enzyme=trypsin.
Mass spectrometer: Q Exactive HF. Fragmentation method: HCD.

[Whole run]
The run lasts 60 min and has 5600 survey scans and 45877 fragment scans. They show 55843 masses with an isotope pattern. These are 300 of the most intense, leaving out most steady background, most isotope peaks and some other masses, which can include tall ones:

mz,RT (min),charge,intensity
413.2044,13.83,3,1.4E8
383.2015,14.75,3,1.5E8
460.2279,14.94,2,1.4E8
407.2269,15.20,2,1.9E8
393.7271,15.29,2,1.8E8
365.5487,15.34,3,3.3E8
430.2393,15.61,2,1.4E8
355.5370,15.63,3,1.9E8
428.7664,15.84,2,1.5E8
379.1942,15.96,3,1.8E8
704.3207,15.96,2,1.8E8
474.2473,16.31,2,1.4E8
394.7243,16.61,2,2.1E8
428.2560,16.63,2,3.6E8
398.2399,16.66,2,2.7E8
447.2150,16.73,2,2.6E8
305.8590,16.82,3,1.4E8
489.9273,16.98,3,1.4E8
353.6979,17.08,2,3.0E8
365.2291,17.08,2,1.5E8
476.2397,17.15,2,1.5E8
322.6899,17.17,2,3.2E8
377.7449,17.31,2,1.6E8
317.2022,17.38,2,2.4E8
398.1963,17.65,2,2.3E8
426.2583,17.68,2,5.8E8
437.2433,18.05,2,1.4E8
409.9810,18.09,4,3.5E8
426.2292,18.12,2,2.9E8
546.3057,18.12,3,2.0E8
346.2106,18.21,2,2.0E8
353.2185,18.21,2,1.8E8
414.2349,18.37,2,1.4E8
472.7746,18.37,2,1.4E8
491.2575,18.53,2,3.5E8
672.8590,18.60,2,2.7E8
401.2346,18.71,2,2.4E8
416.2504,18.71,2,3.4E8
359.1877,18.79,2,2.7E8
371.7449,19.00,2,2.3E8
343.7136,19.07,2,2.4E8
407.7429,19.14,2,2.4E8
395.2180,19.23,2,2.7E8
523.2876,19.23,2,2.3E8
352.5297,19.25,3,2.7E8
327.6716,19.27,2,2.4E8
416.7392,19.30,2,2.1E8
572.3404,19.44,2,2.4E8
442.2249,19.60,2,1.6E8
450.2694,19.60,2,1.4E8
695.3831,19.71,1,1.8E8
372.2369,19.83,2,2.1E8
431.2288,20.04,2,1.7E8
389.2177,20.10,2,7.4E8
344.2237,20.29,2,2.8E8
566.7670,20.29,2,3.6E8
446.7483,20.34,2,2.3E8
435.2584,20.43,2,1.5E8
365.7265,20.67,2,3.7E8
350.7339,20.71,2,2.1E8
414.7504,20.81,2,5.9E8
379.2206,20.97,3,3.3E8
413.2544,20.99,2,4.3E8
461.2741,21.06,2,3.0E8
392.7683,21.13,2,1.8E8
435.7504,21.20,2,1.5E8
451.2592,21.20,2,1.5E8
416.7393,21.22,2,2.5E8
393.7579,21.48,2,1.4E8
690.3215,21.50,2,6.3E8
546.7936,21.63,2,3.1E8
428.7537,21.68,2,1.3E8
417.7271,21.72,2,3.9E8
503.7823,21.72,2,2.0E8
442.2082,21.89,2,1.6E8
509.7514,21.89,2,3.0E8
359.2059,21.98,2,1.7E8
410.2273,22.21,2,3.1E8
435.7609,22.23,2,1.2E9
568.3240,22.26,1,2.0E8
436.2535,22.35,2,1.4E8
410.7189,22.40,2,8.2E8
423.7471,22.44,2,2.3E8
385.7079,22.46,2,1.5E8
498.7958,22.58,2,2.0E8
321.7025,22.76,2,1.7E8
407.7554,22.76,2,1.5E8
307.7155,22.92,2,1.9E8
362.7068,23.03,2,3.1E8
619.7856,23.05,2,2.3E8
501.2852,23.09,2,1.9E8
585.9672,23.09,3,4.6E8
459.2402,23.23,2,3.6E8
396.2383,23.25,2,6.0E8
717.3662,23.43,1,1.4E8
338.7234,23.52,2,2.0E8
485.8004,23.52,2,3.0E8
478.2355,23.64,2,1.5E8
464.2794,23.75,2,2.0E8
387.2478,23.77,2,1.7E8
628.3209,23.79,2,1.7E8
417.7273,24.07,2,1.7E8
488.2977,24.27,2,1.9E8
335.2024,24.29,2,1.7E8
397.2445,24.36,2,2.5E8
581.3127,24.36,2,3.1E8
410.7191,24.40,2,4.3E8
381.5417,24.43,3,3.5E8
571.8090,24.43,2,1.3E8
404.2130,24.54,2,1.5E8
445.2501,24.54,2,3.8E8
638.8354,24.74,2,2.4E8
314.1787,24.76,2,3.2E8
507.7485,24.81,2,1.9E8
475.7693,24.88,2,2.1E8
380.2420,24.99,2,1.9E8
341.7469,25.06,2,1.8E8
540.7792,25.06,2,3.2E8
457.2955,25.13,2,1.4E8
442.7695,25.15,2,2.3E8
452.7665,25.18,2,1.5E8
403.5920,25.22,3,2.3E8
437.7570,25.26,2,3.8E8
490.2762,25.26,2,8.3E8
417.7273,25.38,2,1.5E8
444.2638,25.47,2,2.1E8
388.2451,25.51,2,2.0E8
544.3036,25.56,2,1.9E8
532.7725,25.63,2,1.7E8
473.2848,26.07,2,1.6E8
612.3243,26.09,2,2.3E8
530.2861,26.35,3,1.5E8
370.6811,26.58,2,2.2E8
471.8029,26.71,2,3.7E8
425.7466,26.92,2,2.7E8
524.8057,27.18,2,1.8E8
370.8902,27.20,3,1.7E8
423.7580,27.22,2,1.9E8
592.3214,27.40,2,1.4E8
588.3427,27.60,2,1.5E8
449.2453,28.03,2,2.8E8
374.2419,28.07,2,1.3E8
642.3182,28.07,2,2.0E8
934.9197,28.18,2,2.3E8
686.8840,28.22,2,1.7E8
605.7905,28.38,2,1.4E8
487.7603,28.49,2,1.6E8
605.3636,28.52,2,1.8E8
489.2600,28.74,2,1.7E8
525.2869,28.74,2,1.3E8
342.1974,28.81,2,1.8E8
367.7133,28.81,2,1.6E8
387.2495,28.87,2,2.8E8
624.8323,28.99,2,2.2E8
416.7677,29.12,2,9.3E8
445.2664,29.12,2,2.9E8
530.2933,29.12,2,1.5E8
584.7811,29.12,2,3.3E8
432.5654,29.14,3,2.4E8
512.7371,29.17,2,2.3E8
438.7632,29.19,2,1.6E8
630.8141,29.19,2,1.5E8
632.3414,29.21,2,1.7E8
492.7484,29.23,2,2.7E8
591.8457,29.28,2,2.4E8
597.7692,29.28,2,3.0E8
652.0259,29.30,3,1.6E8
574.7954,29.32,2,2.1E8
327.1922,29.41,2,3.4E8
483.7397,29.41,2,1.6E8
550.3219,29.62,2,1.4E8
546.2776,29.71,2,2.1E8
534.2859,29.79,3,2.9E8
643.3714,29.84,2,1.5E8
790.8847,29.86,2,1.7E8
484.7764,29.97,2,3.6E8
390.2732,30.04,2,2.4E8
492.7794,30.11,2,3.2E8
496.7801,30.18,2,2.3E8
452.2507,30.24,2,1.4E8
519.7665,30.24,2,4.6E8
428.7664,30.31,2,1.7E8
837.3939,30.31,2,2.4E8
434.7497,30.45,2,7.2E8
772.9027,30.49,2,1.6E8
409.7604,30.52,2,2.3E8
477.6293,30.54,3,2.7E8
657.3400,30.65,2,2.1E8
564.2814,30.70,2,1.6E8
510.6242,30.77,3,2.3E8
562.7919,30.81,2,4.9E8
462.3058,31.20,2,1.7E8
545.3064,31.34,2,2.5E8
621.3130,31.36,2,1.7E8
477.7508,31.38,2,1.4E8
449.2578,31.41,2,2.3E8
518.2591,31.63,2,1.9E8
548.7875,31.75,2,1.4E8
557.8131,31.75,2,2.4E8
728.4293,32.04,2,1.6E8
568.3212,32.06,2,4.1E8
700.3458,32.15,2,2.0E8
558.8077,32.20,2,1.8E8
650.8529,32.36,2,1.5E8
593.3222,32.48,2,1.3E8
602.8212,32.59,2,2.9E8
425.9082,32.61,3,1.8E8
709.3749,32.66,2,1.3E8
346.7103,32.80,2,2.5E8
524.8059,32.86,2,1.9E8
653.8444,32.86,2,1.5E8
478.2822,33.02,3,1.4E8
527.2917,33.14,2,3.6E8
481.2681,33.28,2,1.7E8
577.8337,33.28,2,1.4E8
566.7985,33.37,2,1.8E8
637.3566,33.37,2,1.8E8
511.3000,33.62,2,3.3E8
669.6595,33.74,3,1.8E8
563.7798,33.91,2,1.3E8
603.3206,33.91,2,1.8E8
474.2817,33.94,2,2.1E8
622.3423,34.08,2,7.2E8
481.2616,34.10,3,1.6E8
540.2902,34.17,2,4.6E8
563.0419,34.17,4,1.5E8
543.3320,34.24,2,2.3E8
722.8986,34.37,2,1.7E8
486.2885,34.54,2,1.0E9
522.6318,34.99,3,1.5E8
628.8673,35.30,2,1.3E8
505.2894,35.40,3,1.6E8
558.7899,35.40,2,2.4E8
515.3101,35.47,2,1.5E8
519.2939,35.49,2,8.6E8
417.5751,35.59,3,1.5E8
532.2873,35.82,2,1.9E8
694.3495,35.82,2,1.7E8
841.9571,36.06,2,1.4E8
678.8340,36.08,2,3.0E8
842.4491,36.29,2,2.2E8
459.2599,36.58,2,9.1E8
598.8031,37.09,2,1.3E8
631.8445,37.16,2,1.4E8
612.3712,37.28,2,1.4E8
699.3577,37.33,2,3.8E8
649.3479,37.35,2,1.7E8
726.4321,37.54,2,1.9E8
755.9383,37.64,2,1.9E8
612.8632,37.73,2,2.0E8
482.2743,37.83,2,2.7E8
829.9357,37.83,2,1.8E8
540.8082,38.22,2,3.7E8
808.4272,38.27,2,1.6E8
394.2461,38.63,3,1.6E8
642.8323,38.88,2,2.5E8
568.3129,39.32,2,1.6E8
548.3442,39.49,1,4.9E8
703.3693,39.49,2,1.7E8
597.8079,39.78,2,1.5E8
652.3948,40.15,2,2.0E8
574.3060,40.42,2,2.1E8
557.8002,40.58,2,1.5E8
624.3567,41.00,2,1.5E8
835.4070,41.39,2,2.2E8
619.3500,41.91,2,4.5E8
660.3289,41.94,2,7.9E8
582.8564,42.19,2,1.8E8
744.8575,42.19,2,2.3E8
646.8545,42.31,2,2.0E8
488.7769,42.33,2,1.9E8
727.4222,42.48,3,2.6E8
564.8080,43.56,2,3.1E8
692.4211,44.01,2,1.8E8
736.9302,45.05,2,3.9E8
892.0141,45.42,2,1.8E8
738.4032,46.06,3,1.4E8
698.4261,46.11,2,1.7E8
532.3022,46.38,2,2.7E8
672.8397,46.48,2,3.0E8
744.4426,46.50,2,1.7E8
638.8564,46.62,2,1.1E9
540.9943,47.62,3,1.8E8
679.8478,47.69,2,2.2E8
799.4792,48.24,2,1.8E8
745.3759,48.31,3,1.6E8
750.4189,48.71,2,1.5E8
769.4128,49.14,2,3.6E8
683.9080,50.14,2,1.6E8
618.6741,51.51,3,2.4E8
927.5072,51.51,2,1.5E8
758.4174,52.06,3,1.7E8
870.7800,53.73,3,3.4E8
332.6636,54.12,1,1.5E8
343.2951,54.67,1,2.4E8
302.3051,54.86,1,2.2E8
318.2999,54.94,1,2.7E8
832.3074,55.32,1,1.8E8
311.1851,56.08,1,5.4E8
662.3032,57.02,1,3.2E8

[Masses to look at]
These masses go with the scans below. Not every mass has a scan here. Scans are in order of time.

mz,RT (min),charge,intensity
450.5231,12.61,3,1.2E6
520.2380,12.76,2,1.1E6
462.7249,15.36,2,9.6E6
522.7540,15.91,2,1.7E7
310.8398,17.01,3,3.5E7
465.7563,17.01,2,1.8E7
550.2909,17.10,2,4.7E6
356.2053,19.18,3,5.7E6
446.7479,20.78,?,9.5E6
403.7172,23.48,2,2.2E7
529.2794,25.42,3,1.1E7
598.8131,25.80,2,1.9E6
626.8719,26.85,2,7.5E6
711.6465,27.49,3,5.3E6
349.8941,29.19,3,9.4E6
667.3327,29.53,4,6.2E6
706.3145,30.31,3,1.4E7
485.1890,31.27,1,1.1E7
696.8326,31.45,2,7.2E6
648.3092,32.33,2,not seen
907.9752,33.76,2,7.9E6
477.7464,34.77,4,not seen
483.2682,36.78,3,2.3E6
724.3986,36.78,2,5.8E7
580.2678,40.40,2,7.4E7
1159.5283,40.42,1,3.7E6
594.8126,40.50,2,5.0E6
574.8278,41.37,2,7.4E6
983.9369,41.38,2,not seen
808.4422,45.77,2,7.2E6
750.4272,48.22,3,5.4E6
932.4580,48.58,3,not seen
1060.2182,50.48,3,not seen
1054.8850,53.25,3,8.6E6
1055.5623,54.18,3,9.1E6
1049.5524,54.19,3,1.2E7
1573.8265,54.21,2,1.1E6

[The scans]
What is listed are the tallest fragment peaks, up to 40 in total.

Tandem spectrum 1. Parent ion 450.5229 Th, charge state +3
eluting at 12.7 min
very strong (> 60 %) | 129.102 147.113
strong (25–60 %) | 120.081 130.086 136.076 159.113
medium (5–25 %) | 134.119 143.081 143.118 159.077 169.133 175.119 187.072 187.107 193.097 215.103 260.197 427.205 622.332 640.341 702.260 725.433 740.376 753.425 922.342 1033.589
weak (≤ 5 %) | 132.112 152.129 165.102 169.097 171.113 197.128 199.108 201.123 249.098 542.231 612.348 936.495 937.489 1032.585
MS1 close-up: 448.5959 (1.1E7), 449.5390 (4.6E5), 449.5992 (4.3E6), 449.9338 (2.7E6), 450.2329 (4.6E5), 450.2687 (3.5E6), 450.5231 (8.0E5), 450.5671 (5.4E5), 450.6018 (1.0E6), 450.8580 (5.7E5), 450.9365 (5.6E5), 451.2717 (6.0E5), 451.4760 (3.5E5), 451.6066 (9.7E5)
Candidates:
#1 AAVDAGYC(cam)DHDR (confidence 0.99)
Fragment matches: 136.08 (immonium Y) | 143.08 (b2) | 175.12 (y1) | 427.21 (y3) | 542.23 (y4) | 702.26 (y5) | 922.34 (y7)

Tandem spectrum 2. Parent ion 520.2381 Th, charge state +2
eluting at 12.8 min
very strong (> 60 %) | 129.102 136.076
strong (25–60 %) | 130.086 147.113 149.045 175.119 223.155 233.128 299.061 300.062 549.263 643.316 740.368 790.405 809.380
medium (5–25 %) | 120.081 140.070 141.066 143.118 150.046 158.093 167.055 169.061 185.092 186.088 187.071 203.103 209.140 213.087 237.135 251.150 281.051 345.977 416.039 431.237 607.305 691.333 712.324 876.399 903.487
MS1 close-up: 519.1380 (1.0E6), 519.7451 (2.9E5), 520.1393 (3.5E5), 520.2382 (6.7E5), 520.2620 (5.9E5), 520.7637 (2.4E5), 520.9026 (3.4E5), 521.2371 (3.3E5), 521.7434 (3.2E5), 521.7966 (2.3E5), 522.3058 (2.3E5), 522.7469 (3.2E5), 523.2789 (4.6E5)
Candidates:
#1 ETPYSTGER (confidence 0.90)
Fragment matches: 136.08 (immonium Y) | 158.09 (y1-17) | 175.12 (y1) | 203.10 (a2) | 213.09 (b2-18) | 549.26 (y5) | 712.32 (y6) | 809.38 (y7)

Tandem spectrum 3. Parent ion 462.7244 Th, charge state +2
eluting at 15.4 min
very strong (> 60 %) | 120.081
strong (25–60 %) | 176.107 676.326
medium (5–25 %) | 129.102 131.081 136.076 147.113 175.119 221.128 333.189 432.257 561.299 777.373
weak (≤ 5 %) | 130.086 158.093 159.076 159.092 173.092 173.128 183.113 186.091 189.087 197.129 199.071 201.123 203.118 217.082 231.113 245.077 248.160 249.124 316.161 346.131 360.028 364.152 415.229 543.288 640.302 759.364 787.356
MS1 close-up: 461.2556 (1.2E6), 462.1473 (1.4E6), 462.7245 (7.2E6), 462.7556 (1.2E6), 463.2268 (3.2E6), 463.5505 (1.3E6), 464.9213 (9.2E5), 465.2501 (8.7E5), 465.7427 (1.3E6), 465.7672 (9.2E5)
Candidates:
#1 FTDEEKR (confidence 0.99)
Fragment matches: 120.08 (immonium F) | 158.09 (y1-17) | 175.12 (y1) | 189.09 (internal TD-28) | 199.07 (internal TD-18) | 217.08 (internal TD) | 221.13 (a2) | 231.11 (b2-18) | 245.08 (internal DE) | 249.12 (b2) | 364.15 (b3) | 415.23 (y3-17) | 432.26 (y3) | 543.29 (y4-18) | 561.30 (y4) | 676.33 (y5) | 759.36 (y6-18) | 777.37 (y6)

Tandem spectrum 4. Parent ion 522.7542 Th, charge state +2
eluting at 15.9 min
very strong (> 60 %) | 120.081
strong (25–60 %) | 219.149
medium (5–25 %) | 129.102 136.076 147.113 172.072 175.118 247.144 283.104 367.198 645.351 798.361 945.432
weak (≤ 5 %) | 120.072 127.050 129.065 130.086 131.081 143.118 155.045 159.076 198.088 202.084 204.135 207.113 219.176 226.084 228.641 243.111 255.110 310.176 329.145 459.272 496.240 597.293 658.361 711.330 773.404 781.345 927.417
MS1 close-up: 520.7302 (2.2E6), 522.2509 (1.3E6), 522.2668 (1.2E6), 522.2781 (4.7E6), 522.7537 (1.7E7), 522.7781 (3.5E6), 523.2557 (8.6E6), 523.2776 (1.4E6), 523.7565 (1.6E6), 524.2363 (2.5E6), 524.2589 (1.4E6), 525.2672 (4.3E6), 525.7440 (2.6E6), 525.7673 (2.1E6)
Candidates:
#1 VFSNTEGYK (confidence 0.99)
Fragment matches: 120.08 (immonium F) | 129.10 (y1-18) | 130.09 (y1-17) | 136.08 (immonium Y) | 147.11 (y1) | 202.08 (internal SN) | 219.15 (a2) | 247.14 (b2) | 310.18 (y2) | 367.20 (y3) | 496.24 (y4) | 597.29 (y5) | 711.33 (y6) | 798.36 (y7) | 927.42 (y8-18) | 945.43 (y8)

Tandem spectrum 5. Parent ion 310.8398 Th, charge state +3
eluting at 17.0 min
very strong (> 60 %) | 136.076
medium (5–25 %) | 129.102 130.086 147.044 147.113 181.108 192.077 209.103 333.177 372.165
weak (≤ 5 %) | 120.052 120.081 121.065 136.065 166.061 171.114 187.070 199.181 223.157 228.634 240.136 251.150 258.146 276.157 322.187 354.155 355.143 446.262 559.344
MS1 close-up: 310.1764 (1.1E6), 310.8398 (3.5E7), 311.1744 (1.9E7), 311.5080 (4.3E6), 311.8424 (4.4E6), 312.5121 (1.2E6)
Candidates:
#1 YAHLLGEK (confidence 0.95)
Fragment matches: 129.10 (y1-18) | 130.09 (y1-17) | 136.08 (immonium Y) | 147.11 (y1) | 171.11 (internal LG) | 181.11 (internal AH-28) | 187.07 (internal GE) | 209.10 (internal AH) | 223.16 (internal HL-28) | 251.15 (internal HL) | 258.15 (y2-18) | 276.16 (y2) | 322.19 (internal AHL) | 333.18 (y3) | 354.16 (b3-18) | 372.17 (b3) | 446.26 (y4) | 559.34 (y5)

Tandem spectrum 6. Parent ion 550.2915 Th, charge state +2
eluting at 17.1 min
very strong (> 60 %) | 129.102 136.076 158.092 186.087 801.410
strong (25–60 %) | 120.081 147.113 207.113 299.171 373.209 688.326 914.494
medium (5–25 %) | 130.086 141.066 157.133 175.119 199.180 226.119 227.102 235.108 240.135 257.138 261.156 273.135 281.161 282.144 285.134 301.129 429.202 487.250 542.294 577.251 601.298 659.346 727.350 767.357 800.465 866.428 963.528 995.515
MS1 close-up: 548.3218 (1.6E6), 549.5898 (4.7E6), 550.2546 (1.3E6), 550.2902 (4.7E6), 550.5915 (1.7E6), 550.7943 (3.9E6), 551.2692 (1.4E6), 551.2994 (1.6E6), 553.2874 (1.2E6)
Candidates:
#1 NALLSNNPEK (confidence 0.99)
Fragment matches: 129.10 (y1-18) | 130.09 (y1-17) | 147.11 (y1) | 158.09 (a2) | 186.09 (b2) | 227.10 (internal PE) | 281.16 (b3-18) | 282.14 (b3-17) | 299.17 (b3) | 373.21 (y3) | 487.25 (y4) | 601.30 (y5) | 688.33 (y6) | 801.41 (y7) | 914.49 (y8)

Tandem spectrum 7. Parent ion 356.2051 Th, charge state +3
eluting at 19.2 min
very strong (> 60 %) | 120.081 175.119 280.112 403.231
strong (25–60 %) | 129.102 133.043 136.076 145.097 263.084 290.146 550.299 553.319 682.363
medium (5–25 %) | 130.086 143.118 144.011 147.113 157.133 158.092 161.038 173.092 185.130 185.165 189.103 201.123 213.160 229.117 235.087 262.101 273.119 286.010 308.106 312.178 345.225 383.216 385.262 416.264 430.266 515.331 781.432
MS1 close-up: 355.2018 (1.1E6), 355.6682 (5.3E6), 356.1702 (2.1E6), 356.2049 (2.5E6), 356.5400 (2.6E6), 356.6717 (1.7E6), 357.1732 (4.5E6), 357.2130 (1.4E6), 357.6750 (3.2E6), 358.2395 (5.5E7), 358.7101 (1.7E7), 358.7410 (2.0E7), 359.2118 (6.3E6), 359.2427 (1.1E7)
Candidates:
#1 TAIVEGLAHR (confidence 0.99)
Fragment matches: 145.10 (a2) | 158.09 (y1-17) | 173.09 (b2) | 175.12 (y1) | 312.18 (y2) | 383.22 (y3) | 553.32 (y5) | 682.36 (y6) | 781.43 (y7)

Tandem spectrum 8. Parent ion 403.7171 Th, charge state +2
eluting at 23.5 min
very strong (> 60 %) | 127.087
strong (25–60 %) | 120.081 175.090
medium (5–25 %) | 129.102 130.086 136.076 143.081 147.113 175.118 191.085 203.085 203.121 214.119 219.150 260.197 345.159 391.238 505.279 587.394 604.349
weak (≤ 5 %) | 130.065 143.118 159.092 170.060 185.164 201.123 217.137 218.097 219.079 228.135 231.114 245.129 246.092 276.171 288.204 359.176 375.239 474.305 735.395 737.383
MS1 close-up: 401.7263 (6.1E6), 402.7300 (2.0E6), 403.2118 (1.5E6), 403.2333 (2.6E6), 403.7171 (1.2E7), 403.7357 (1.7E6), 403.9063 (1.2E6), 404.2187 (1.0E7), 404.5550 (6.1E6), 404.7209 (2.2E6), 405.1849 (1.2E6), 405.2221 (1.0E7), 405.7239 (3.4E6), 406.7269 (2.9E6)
Candidates:
#1 AMVNMLK (confidence 0.99)
Fragment matches: 129.10 (y1-18) | 130.09 (y1-17) | 147.11 (y1) | 175.09 (a2) | 203.09 (b2) | 260.20 (y2) | 345.16 (internal MVN) | 359.18 (internal NML) | 391.24 (y3) | 505.28 (y4) | 604.35 (y5) | 735.40 (y6)

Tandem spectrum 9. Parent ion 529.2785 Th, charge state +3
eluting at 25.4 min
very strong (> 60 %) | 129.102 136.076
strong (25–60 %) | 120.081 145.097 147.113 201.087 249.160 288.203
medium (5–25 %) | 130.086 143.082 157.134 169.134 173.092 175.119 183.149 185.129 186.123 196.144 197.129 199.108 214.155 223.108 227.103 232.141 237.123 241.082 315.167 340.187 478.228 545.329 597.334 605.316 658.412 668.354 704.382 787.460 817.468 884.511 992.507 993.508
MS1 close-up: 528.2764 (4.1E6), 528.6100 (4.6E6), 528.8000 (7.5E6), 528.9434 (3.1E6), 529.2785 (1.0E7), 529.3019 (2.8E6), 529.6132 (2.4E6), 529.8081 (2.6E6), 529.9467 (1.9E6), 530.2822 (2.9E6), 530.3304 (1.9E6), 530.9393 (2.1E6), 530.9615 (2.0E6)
Candidates:
#1 GAQIGVLATENEDIR (confidence 0.35)
#2 LGIQAFQPHM(ox)IEGK selected as M+1 (confidence 0.05)
More than one sequence is compatible with the scan.
Fragment matches, taking the likeliest candidate: 175.12 (y1) | 288.20 (y2)

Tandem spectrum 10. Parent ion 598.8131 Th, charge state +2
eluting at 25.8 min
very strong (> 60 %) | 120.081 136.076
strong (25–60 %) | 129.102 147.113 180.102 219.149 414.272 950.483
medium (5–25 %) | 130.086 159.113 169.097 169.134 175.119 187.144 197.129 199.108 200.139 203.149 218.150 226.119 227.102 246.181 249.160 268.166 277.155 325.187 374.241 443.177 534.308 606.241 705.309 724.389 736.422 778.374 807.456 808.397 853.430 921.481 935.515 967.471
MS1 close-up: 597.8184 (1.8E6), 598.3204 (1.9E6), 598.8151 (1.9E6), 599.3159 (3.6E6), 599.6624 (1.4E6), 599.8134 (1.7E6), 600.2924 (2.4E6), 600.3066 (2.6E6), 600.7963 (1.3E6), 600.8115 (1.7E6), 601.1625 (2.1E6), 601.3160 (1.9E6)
Candidates:
#1 FVPETDYVVK (confidence 0.99)
Fragment matches: 120.08 (immonium F) | 129.10 (y1-18) | 130.09 (y1-17) | 136.08 (immonium Y) | 147.11 (y1) | 169.13 (internal VP-28) | 197.13 (internal VP) | 199.11 (internal PE-28) | 219.15 (a2) | 227.10 (internal PE) | 246.18 (y2) | 443.18 (internal PETD) | 606.24 (internal PETDY) | 705.31 (internal PETDYV) | 724.39 (y6) | 853.43 (y7) | 950.48 (y8)

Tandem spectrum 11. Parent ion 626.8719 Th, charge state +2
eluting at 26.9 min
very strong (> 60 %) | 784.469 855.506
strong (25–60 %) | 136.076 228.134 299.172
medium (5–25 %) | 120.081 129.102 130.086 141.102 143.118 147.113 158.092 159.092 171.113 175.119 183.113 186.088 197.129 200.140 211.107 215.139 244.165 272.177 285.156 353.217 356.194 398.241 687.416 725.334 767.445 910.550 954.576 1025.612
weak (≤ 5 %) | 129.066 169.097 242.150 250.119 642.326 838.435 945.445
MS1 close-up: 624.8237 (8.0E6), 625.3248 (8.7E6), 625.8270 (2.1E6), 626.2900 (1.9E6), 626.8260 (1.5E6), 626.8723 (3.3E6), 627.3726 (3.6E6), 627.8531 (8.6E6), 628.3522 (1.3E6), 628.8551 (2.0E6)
Candidates:
#1 INAVAPGLIQTR (confidence 0.99)
Fragment matches: 141.10 (internal AP-28) | 143.12 (internal AV-28) | 158.09 (y1-17) | 169.10 (internal AP) | 171.11 (internal AV) | 175.12 (y1) | 186.09 (internal NA) | 200.14 (a2) | 211.11 (b2-17) | 228.13 (b2) | 242.15 (internal IQ) | 285.16 (internal NAV) | 299.17 (b3) | 356.19 (internal NAVA) | 398.24 (b4) | 687.42 (y6) | 767.45 (y7-17) | 784.47 (y7) | 855.51 (y8) | 954.58 (y9) | 1025.61 (y10)

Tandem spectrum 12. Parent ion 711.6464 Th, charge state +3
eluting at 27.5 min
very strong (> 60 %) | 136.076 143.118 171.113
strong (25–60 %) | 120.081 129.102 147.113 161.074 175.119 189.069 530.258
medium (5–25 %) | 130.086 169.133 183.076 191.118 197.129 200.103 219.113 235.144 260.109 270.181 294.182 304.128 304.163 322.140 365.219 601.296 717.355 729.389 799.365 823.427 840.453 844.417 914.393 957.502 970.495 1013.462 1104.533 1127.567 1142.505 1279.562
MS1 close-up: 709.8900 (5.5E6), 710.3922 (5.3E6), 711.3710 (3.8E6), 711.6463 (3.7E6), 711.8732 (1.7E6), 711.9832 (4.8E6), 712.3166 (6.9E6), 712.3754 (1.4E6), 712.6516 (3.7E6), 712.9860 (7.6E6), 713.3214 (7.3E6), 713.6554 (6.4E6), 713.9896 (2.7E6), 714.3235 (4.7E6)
Candidates:
#1 GMAQFEDYSM(ox)IDKAPEER (confidence 0.99)
Fragment matches: 120.08 (immonium F) | 136.08 (immonium Y) | 161.07 (a2) | 175.12 (y1) | 189.07 (b2) | 260.11 (b3) | 304.16 (y2) | 530.26 (y4) | 601.30 (y5) | 729.39 (y6) | 844.42 (y7) | 957.50 (y8) | 1104.53 (y9) | 1127.57 (y10-64)

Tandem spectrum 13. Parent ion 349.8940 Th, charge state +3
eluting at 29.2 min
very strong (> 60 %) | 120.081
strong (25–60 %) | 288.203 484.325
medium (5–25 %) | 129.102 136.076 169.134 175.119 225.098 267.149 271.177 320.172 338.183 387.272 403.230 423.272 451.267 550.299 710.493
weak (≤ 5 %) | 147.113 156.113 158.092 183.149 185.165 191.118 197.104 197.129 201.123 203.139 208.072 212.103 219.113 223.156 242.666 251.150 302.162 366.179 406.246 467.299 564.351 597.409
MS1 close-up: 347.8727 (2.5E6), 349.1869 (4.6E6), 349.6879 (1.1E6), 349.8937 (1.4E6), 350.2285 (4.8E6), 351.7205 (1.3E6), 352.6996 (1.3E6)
Candidates:
#1 LSHLLPVLR (confidence 0.99)
Fragment matches: 158.09 (y1-17) | 169.13 (internal PV-28) | 175.12 (y1) | 197.10 (internal SH-28) | 197.13 (internal PV) | 201.12 (b2) | 223.16 (internal HL-28) | 225.10 (internal SH) | 242.67 (y4^2) | 251.15 (internal HL) | 271.18 (y2-17) | 288.20 (y2) | 320.17 (b3-18) | 338.18 (b3) | 387.27 (y3) | 423.27 (a4) | 451.27 (b4) | 467.30 (y4-17) | 484.33 (y4) | 564.35 (b5) | 597.41 (y5) | 710.49 (y6)

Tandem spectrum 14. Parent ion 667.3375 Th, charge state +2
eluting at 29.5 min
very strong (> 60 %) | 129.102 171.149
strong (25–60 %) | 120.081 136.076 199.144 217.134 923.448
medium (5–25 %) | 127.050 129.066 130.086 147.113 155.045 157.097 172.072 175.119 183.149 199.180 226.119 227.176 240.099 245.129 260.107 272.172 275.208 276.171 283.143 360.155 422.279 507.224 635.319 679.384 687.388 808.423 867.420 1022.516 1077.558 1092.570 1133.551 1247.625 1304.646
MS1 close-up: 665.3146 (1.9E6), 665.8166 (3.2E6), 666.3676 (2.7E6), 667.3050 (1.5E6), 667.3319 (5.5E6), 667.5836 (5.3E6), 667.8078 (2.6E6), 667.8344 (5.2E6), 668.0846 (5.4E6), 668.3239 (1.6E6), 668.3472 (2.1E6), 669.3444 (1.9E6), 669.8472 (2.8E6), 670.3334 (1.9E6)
Candidates: no reliable match
Several fragments fit a peptide of similar m/z: VVGNPFDFKTEQGPQVDEEQFKK (4+), giving 147.11 (y1) | 199.14 (b2) | 275.21 (y2) | 422.28 (y3) | 808.42 (y6) | 923.45 (y7) | 1022.52 (y8) | 1247.63 (y10) | 1304.65 (y11)

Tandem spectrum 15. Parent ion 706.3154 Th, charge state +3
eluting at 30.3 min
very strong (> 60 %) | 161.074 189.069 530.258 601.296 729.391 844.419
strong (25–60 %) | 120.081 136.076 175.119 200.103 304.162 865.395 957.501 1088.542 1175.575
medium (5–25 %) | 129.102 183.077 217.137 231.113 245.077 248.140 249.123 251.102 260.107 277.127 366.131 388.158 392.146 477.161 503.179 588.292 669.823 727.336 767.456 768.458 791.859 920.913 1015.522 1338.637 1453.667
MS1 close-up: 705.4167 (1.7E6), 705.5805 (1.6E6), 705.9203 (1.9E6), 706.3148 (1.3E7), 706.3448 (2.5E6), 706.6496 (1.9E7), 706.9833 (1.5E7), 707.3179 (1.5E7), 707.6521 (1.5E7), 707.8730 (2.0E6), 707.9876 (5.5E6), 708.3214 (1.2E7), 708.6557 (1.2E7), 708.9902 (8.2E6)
Compared with scan 12, this peptide measures about 15.99 Da lighter. Recurring here: that scan's b3, y1, y2, y4, y5, y6, y7 and y8. Moved by the same mass: that scan's y9 to 1088.54.
Candidates:
#1 GMAQFEDYSMIDKAPEER (confidence 0.99)
Fragment matches: 120.08 (immonium F) | 136.08 (immonium Y) | 161.07 (a2) | 175.12 (y1) | 189.07 (b2) | 200.10 (internal AQ) | 245.08 (internal ED) | 251.10 (internal YS) | 260.11 (b3) | 304.16 (y2) | 366.13 (internal DYS) | 392.15 (internal FED) | 530.26 (y4) | 588.29 (y10^2) | 601.30 (y5) | 669.82 (y11^2) | 727.34 (y12^2) | 729.39 (y6) | 791.86 (y13^2) | 844.42 (y7) | 865.40 (y14^2) | 920.91 (y15-17^2) | 957.50 (y8) | 1088.54 (y9) | 1175.58 (y10) | 1338.64 (y11) | 1453.67 (y12)

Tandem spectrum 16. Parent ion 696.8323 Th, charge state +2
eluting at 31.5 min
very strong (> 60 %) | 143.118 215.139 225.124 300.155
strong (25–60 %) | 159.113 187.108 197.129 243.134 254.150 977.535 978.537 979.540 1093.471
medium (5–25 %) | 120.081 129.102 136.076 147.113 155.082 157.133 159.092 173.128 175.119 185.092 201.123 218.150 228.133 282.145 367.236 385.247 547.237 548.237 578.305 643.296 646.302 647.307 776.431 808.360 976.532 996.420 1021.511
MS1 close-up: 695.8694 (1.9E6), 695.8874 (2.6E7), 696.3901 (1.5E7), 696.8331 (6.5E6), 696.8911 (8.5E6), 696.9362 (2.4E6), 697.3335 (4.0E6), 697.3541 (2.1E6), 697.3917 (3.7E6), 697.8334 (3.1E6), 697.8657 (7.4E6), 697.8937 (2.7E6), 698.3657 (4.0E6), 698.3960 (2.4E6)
Candidates:
#1 SVLPGMDDAANFR (confidence 0.99)
Fragment matches: 120.08 (immonium F) | 159.11 (a2) | 175.12 (y1) | 187.11 (b2) | 547.24 (y10^2) | 578.31 (y5) | 808.36 (y7) | 996.42 (y9) | 1093.47 (y10)

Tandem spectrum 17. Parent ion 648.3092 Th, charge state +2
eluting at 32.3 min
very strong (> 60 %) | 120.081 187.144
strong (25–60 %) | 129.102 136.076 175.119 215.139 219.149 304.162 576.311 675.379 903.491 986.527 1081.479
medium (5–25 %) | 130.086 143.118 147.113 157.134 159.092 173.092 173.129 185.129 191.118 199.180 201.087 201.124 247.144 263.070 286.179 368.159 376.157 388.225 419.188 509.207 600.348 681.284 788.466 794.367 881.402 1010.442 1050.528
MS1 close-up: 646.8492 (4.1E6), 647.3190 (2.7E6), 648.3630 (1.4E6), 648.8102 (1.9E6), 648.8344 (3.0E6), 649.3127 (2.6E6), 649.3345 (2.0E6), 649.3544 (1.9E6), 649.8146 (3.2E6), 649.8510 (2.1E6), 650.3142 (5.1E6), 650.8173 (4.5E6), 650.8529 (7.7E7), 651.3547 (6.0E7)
Candidates:
#1 TLAESLFDDER (confidence 0.99)
Fragment matches: 120.08 (immonium F) | 157.13 (internal LA-28) | 173.09 (internal AE-28) | 173.13 (internal SL-28) | 175.12 (y1) | 185.13 (internal LA) | 187.14 (a2) | 201.09 (internal AE) | 201.12 (internal SL) | 215.14 (b2) | 286.18 (b3) | 304.16 (y2) | 419.19 (y3) | 681.28 (y5) | 794.37 (y6) | 881.40 (y7) | 1010.44 (y8) | 1081.48 (y9)

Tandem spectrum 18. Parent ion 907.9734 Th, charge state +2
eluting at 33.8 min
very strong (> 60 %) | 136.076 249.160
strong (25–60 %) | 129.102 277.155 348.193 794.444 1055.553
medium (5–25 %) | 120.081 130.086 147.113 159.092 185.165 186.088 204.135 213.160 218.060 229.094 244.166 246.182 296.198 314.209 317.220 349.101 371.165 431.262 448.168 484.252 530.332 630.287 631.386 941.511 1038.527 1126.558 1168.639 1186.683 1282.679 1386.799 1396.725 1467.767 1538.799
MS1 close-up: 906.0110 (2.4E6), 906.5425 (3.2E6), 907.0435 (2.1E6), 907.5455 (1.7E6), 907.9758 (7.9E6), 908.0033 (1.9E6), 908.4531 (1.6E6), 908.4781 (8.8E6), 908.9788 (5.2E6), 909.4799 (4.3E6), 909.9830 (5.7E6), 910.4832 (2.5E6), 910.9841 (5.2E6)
Candidates:
#1 YIAANNINFYTVNAVK (confidence 0.99)
Fragment matches: 120.08 (immonium F) | 129.10 (y1-18) | 130.09 (y1-17) | 136.08 (immonium Y) | 147.11 (y1) | 186.09 (internal AN) | 229.09 (internal NN) | 246.18 (y2) | 249.16 (a2) | 277.16 (b2) | 317.22 (y3) | 348.19 (b3) | 371.17 (internal AANN) | 431.26 (y4) | 530.33 (y5) | 630.29 (b6-17) | 794.44 (y7) | 941.51 (y8) | 1038.53 (y9-17) | 1055.55 (y9) | 1168.64 (y10) | 1282.68 (y11) | 1396.73 (y12) | 1467.77 (y13) | 1538.80 (y14)

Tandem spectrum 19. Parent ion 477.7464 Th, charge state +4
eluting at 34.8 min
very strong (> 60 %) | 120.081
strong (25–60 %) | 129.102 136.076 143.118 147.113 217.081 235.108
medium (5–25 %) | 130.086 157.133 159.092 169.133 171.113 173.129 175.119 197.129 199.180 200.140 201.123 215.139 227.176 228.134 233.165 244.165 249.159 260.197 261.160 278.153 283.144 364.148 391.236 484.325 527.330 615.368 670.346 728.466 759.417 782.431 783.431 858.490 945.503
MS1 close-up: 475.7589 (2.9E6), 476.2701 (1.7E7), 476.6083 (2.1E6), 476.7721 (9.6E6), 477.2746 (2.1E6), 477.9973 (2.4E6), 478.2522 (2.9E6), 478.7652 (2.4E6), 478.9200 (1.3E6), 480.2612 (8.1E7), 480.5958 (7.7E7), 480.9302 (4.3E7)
Candidates:
#1 DHGLENLIEGELRPGMK (confidence 0.60)
Fragment matches: 129.10 (y1-18) | 130.09 (y1-17) | 147.11 (y1) | 278.15 (y2) | 670.35 (y12-17^2)

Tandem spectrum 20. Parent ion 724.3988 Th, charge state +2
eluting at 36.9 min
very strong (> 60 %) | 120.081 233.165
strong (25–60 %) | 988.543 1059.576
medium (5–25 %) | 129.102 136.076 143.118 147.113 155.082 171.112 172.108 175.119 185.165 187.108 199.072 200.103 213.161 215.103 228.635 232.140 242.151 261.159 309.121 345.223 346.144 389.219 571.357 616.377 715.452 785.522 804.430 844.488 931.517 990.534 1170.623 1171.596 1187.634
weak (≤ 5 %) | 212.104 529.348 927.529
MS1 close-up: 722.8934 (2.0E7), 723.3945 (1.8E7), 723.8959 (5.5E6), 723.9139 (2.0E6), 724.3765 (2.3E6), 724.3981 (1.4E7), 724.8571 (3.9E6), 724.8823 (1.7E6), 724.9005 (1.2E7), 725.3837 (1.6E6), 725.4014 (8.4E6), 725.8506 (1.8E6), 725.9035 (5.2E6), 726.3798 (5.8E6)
Candidates:
#1 FIQAGSEVSALLGR (confidence 0.99)
Fragment matches: 120.08 (immonium F) | 143.12 (internal LG-28) | 171.11 (internal LG) | 172.11 (internal QA-28) | 175.12 (y1) | 187.11 (internal VS) | 200.10 (internal QA) | 232.14 (y2) | 233.17 (a2) | 242.15 (internal IQ) | 261.16 (b2) | 345.22 (y3) | 389.22 (b3) | 529.35 (y5) | 616.38 (y6) | 715.45 (y7) | 844.49 (y8) | 931.52 (y9) | 988.54 (y10) | 1059.58 (y11) | 1170.62 (y12-17) | 1187.63 (y12)

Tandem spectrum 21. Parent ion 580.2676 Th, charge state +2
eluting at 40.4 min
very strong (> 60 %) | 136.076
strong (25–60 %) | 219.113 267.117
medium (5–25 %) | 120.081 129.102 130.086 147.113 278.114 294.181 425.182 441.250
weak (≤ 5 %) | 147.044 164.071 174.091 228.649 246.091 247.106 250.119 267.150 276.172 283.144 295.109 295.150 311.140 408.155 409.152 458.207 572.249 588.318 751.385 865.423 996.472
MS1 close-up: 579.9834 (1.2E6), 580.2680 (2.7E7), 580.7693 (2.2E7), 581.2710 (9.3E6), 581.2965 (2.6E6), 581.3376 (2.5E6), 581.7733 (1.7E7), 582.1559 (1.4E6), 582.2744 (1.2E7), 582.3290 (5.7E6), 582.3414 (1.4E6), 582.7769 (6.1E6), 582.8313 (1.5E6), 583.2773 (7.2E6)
Candidates:
#1 YMNYFFFK (confidence 0.99)
Fragment matches: 120.08 (immonium F) | 129.10 (y1-18) | 130.09 (y1-17) | 136.08 (immonium Y) | 147.11 (y1) | 246.09 (internal MN) | 250.12 (internal NY-28) | 267.12 (a2) | 276.17 (y2-18) | 278.11 (internal NY) | 283.14 (internal YF-28) | 294.18 (y2) | 295.11 (b2) | 311.14 (internal YF) | 409.15 (b3) | 425.18 (internal NYF) | 441.25 (y3) | 458.21 (internal YFF) | 572.25 (internal NYFF) | 588.32 (y4) | 751.39 (y5) | 865.42 (y6) | 996.47 (y7)

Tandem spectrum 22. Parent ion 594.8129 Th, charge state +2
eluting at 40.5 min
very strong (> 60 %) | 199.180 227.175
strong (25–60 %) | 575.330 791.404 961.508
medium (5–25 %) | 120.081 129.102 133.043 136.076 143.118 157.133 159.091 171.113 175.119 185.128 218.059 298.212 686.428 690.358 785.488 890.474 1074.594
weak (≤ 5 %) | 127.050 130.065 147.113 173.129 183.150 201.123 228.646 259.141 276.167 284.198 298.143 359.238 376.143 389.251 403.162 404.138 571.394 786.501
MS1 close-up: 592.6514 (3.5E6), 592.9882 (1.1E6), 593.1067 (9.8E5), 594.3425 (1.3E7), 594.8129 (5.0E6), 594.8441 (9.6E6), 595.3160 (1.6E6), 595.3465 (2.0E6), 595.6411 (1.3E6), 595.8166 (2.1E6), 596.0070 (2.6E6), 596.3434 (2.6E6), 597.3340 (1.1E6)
Candidates:
#1 C(cam)GWVDLVALR (confidence 0.90)
Fragment matches: 133.04 (a1) | 159.09 (immonium W) | 175.12 (y1) | 218.06 (b2) | 359.24 (y3) | 376.14 (a3) | 404.14 (b3) | 571.39 (y5) | 686.43 (y6) | 785.49 (y7)

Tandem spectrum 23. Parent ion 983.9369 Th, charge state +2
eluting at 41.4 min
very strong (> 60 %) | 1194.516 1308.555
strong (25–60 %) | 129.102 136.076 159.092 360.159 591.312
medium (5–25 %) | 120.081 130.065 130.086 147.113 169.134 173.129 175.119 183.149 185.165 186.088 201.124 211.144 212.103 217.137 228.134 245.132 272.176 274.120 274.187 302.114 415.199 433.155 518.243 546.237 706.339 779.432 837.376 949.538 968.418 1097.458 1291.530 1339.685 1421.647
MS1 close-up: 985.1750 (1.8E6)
Candidates:
#1 LMDWINPEMMDSTEVR (confidence 0.99)
Fragment matches: 159.09 (immonium W) | 175.12 (y1) | 212.10 (internal NP) | 217.14 (a2) | 228.13 (internal IN) | 245.13 (b2) | 274.12 (internal DW-28) | 274.19 (y2) | 302.11 (internal DW) | 360.16 (b3) | 415.20 (internal DWI) | 433.16 (internal MDW) | 518.24 (a4) | 546.24 (b4) | 591.31 (y5) | 706.34 (y6) | 837.38 (y7) | 968.42 (y8) | 1097.46 (y9) | 1194.52 (y10) | 1291.53 (y11-17) | 1308.56 (y11) | 1421.65 (y12)

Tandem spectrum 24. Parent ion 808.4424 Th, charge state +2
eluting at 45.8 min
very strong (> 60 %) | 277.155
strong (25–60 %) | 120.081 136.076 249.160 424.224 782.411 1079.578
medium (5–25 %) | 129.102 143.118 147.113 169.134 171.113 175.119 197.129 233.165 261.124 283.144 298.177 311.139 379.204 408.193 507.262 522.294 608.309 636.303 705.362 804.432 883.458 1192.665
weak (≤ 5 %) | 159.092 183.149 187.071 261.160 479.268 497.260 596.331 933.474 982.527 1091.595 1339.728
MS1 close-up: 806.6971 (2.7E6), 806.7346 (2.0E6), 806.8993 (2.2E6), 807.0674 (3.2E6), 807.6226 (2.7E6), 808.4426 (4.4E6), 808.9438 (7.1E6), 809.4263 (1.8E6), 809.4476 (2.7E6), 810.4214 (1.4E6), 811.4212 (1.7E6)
Candidates:
#1 IYFLPVTPYFVEK (confidence 0.99)
Fragment matches: 120.08 (immonium F) | 129.10 (y1-18) | 136.08 (immonium Y) | 147.11 (y1) | 169.13 (internal PV-28) | 197.13 (internal PV) | 233.17 (internal FL-28) | 249.16 (a2) | 261.12 (internal PY) | 261.16 (internal FL) | 277.16 (b2) | 283.14 (internal YF-28) | 298.18 (internal PVT) | 311.14 (internal YF) | 408.19 (internal PYF) | 424.22 (b3) | 507.26 (internal PYFV) | 522.29 (y4) | 636.30 (internal PYFVE) | 705.36 (internal PVTPYF) | 782.41 (y6) | 883.46 (y7) | 982.53 (y8) | 1079.58 (y9) | 1192.67 (y10) | 1339.73 (y11)

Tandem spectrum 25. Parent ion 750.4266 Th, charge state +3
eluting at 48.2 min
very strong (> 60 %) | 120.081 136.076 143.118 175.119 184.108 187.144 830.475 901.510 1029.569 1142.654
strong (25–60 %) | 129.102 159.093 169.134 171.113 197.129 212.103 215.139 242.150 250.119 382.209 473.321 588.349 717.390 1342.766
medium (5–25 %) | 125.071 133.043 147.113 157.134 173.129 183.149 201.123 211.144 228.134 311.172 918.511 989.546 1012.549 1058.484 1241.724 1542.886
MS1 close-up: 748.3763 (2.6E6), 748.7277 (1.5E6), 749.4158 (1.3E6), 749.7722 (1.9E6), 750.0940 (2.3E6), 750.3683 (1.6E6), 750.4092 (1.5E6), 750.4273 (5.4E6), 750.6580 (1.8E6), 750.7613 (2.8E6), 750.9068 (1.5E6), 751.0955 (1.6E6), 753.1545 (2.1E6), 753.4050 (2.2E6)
Candidates:
#1 NPPVNALSLTVLQALEDGLKR selected as M+1 (confidence 0.98)
Fragment matches: 143.12 (internal GL-28) | 169.13 (internal PV-28) | 171.11 (internal GL) | 173.13 (internal LS-28) | 175.12 (y1) | 184.11 (a2) | 187.14 (internal LT-28) | 197.13 (internal PV) | 201.12 (internal LS) | 212.10 (b2) | 215.14 (internal LT) | 242.15 (internal LQ) | 311.17 (internal PVN) | 382.21 (internal PVNA) | 473.32 (y4) | 588.35 (y5) | 717.39 (y6) | 830.48 (y7) | 901.51 (y8) | 989.55 (b10-18) | 1012.55 (y9-17) | 1029.57 (y9) | 1142.65 (y10) | 1241.72 (y11) | 1342.77 (y12) | 1542.89 (y14)

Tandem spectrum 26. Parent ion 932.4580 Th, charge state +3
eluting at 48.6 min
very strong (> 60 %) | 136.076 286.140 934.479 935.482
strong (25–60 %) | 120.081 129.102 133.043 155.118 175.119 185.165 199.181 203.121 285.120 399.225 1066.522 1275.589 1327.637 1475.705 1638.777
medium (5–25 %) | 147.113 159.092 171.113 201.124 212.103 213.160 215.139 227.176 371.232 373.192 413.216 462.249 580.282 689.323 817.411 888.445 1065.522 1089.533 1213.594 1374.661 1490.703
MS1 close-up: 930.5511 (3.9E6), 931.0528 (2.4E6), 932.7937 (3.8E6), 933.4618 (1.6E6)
Candidates:
#1 GDLIITMGAGNIYTVGETLADEFKHE selected as M+1 (confidence 0.90)
Fragment matches: 120.08 (immonium F) | 136.08 (immonium Y) | 285.12 (y2) | 286.14 (b3) | 371.23 (a4) | 399.23 (b4) | 413.22 (y3) | 689.32 (y5) | 1089.53 (y9) | 1275.59 (y11) | 1374.66 (y12) | 1475.71 (y13) | 1638.78 (y14)

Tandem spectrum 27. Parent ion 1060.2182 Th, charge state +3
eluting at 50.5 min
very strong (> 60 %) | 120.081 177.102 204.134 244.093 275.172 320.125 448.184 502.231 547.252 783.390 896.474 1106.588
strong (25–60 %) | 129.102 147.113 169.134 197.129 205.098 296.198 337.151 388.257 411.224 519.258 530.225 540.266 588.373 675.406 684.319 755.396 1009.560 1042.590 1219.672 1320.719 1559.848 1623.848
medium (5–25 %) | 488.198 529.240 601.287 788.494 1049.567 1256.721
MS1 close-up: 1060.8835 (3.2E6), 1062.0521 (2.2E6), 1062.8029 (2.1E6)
Candidates:
#1 GFDQVPVVDESGVILGM(ox)VTLGNM(ox)LSSLLAGK (confidence 0.99)
Fragment matches: 120.08 (immonium F) | 129.10 (y1-18) | 147.11 (y1) | 169.13 (internal VP-28) | 177.10 (a2) | 197.13 (internal VP) | 204.13 (y2) | 205.10 (b2) | 244.09 (internal DQ) | 275.17 (y3) | 296.20 (internal VPV) | 320.13 (b3) | 388.26 (y4) | 411.22 (internal PVVD) | 448.18 (b4) | 519.26 (a5) | 529.24 (b5-18) | 530.23 (b5-17) | 540.27 (internal PVVDE) | 547.25 (b5) | 588.37 (y6) | 675.41 (y7) | 788.49 (y8) | 1042.59 (y11-64) | 1049.57 (y10) | 1106.59 (y11) | 1219.67 (y12) | 1256.72 (y13-64) | 1320.72 (y13) | 1559.85 (y16-64) | 1623.85 (y16)

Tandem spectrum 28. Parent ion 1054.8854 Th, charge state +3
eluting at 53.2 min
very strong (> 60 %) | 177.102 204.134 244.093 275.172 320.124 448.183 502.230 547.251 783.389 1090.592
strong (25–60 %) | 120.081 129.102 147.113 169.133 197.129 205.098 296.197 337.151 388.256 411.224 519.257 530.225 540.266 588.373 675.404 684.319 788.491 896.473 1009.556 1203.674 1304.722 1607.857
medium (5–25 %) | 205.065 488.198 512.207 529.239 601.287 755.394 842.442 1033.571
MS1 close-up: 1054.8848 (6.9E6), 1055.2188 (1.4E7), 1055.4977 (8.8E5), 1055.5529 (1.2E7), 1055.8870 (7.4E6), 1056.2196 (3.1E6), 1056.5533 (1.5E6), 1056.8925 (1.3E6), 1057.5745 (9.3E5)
Compared with scan 27, this peptide measures about 16.00 Da lighter. Recurring here: that scan's b5, y1, y2, y3, y4, y6, y7 and y8. Moved by the same mass: scan 27's y10 to 1033.57, y11 to 1090.59, y12 to 1203.67, y13 to 1304.72, y16 to 1607.86.
Candidates:
#1 GFDQVPVVDESGVILGM(ox)VTLGNMLSSLLAGK (confidence 0.99)
Fragment matches: 120.08 (immonium F) | 129.10 (y1-18) | 147.11 (y1) | 169.13 (internal VP-28) | 177.10 (a2) | 197.13 (internal VP) | 204.13 (y2) | 205.07 (internal GM(ox)) | 205.10 (b2) | 244.09 (internal DQ) | 275.17 (y3) | 296.20 (internal VPV) | 320.12 (b3) | 388.26 (y4) | 411.22 (internal PVVD) | 448.18 (b4) | 519.26 (a5) | 529.24 (b5-18) | 530.23 (b5-17) | 540.27 (internal PVVDE) | 547.25 (b5) | 588.37 (y6) | 675.40 (y7) | 788.49 (y8) | 842.44 (b8) | 1033.57 (y10) | 1090.59 (y11) | 1203.67 (y12) | 1304.72 (y13) | 1607.86 (y16)

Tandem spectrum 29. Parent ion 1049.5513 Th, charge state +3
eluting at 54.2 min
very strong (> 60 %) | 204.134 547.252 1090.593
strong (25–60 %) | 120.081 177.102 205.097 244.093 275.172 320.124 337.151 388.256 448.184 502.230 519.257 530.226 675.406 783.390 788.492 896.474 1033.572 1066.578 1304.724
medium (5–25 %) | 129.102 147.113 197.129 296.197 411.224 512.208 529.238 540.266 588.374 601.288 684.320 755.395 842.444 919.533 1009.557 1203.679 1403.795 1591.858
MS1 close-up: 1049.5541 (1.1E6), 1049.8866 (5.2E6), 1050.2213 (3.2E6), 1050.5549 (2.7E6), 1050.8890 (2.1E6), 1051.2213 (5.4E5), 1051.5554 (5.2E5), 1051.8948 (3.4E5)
Against scan 28, this peptide measures about 16.00 Da lighter. Shared peaks include scan 28's y4, y6, y7, y8, y10, y11, y12 and y13. Moved by the same mass: that scan's y16 to 1591.86.
Candidates:
#1 GFDQVPVVDESGVILGMVTLGNMLSSLLAGK (confidence 0.99)
Fragment matches: 120.08 (immonium F) | 129.10 (y1-18) | 147.11 (y1) | 177.10 (a2) | 197.13 (internal VP) | 204.13 (y2) | 205.10 (b2) | 244.09 (internal DQ) | 275.17 (y3) | 296.20 (internal VPV) | 320.12 (b3) | 388.26 (y4) | 411.22 (internal PVVD) | 448.18 (b4) | 519.26 (a5) | 529.24 (b5-18) | 530.23 (b5-17) | 540.27 (internal PVVDE) | 547.25 (b5) | 588.37 (y6) | 675.41 (y7) | 788.49 (y8) | 842.44 (b8) | 919.53 (y9) | 1033.57 (y10) | 1090.59 (y11) | 1203.68 (y12) | 1304.72 (y13) | 1403.80 (y14) | 1591.86 (y16)

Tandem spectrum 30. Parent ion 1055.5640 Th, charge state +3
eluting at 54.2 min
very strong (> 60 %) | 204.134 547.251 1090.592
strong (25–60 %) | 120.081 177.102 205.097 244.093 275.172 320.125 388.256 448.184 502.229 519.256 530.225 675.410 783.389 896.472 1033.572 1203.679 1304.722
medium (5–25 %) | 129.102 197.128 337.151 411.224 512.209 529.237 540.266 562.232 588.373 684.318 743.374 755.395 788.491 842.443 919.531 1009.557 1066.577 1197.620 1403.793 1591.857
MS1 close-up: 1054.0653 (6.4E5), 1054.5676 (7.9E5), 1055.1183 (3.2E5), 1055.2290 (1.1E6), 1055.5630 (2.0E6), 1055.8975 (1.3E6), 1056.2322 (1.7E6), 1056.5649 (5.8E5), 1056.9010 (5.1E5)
Candidates:
#1 GFDQVPVVDESGVILGM(ox)VTLGNMLSSLLAGK selected as M+2 (confidence 0.90)
Fragment matches: 120.08 (immonium F) | 129.10 (y1-18) | 177.10 (a2) | 197.13 (internal VP) | 204.13 (y2) | 205.10 (b2) | 244.09 (internal DQ) | 275.17 (y3) | 320.13 (b3) | 388.26 (y4) | 411.22 (internal PVVD) | 448.18 (b4) | 519.26 (a5) | 529.24 (b5-18) | 530.23 (b5-17) | 540.27 (internal PVVDE) | 547.25 (b5) | 588.37 (y6) | 675.41 (y7) | 743.37 (b7) | 788.49 (y8) | 842.44 (b8) | 919.53 (y9) | 1033.57 (y10) | 1090.59 (y11) | 1203.68 (y12) | 1304.72 (y13) | 1403.79 (y14)

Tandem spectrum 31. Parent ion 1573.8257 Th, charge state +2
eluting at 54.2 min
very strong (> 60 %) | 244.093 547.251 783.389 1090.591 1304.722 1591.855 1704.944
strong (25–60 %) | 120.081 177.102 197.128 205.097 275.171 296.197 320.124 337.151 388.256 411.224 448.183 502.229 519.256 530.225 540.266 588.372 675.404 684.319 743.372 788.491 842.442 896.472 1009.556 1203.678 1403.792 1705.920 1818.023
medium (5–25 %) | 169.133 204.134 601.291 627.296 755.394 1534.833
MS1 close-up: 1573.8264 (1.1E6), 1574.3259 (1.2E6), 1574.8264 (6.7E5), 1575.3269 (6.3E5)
Same neutral mass as scan 29, at another charge and at about the same time. The peaks in common include scan 29's y6, y7, y8, y11, y12, y13, y14 and y16.
Candidates:
#1 GFDQVPVVDESGVILGMVTLGNMLSSLLAGK (confidence 0.99)
Fragment matches: 120.08 (immonium F) | 169.13 (internal VP-28) | 177.10 (a2) | 197.13 (internal VP) | 204.13 (y2) | 205.10 (b2) | 244.09 (internal DQ) | 275.17 (y3) | 296.20 (internal VPV) | 320.12 (b3) | 388.26 (y4) | 411.22 (internal PVVD) | 448.18 (b4) | 519.26 (a5) | 530.23 (b5-17) | 540.27 (internal PVVDE) | 547.25 (b5) | 588.37 (y6) | 627.30 (internal PVVDES) | 675.40 (y7) | 743.37 (b7) | 788.49 (y8) | 842.44 (b8) | 1090.59 (y11) | 1203.68 (y12) | 1304.72 (y13) | 1403.79 (y14) | 1534.83 (y15) | 1591.86 (y16) | 1704.94 (y17) | 1818.02 (y18)

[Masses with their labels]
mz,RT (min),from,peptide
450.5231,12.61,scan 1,AAVDAGYC(cam)DHDR
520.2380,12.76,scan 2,ETPYSTGER
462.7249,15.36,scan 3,FTDEEKR
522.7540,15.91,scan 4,VFSNTEGYK
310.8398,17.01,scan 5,YAHLLGEK
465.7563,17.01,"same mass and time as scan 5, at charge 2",YAHLLGEK
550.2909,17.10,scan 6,NALLSNNPEK
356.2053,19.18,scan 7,TAIVEGLAHR
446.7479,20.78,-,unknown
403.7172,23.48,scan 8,AMVNMLK
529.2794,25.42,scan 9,GAQIGVLATENEDIR (only a guess)
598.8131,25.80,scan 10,FVPETDYVVK
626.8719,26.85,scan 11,INAVAPGLIQTR
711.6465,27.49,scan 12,GMAQFEDYSM(ox)IDKAPEER
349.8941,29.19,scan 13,LSHLLPVLR
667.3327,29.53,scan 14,unknown
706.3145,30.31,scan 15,GMAQFEDYSMIDKAPEER
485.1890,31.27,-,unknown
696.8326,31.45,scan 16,SVLPGMDDAANFR
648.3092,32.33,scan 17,TLAESLFDDER
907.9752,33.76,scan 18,YIAANNINFYTVNAVK
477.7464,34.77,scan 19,DHGLENLIEGELRPGMK (uncertain)
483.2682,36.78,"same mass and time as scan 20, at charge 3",FIQAGSEVSALLGR
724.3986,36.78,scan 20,FIQAGSEVSALLGR
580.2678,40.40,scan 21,YMNYFFFK
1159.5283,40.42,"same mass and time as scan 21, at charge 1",YMNYFFFK
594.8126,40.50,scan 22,C(cam)GWVDLVALR
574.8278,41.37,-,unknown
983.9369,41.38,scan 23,LMDWINPEMMDSTEVR
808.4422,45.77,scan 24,IYFLPVTPYFVEK
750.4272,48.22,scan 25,NPPVNALSLTVLQALEDGLKR selected as M+1
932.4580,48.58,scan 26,GDLIITMGAGNIYTVGETLADEFKHE selected as M+1
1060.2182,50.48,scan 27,GFDQVPVVDESGVILGM(ox)VTLGNM(ox)LSSLLAGK
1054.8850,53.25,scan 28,GFDQVPVVDESGVILGM(ox)VTLGNMLSSLLAGK
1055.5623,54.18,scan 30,GFDQVPVVDESGVILGM(ox)VTLGNMLSSLLAGK selected as M+2
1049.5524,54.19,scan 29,GFDQVPVVDESGVILGMVTLGNMLSSLLAGK
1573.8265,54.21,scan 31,GFDQVPVVDESGVILGMVTLGNMLSSLLAGK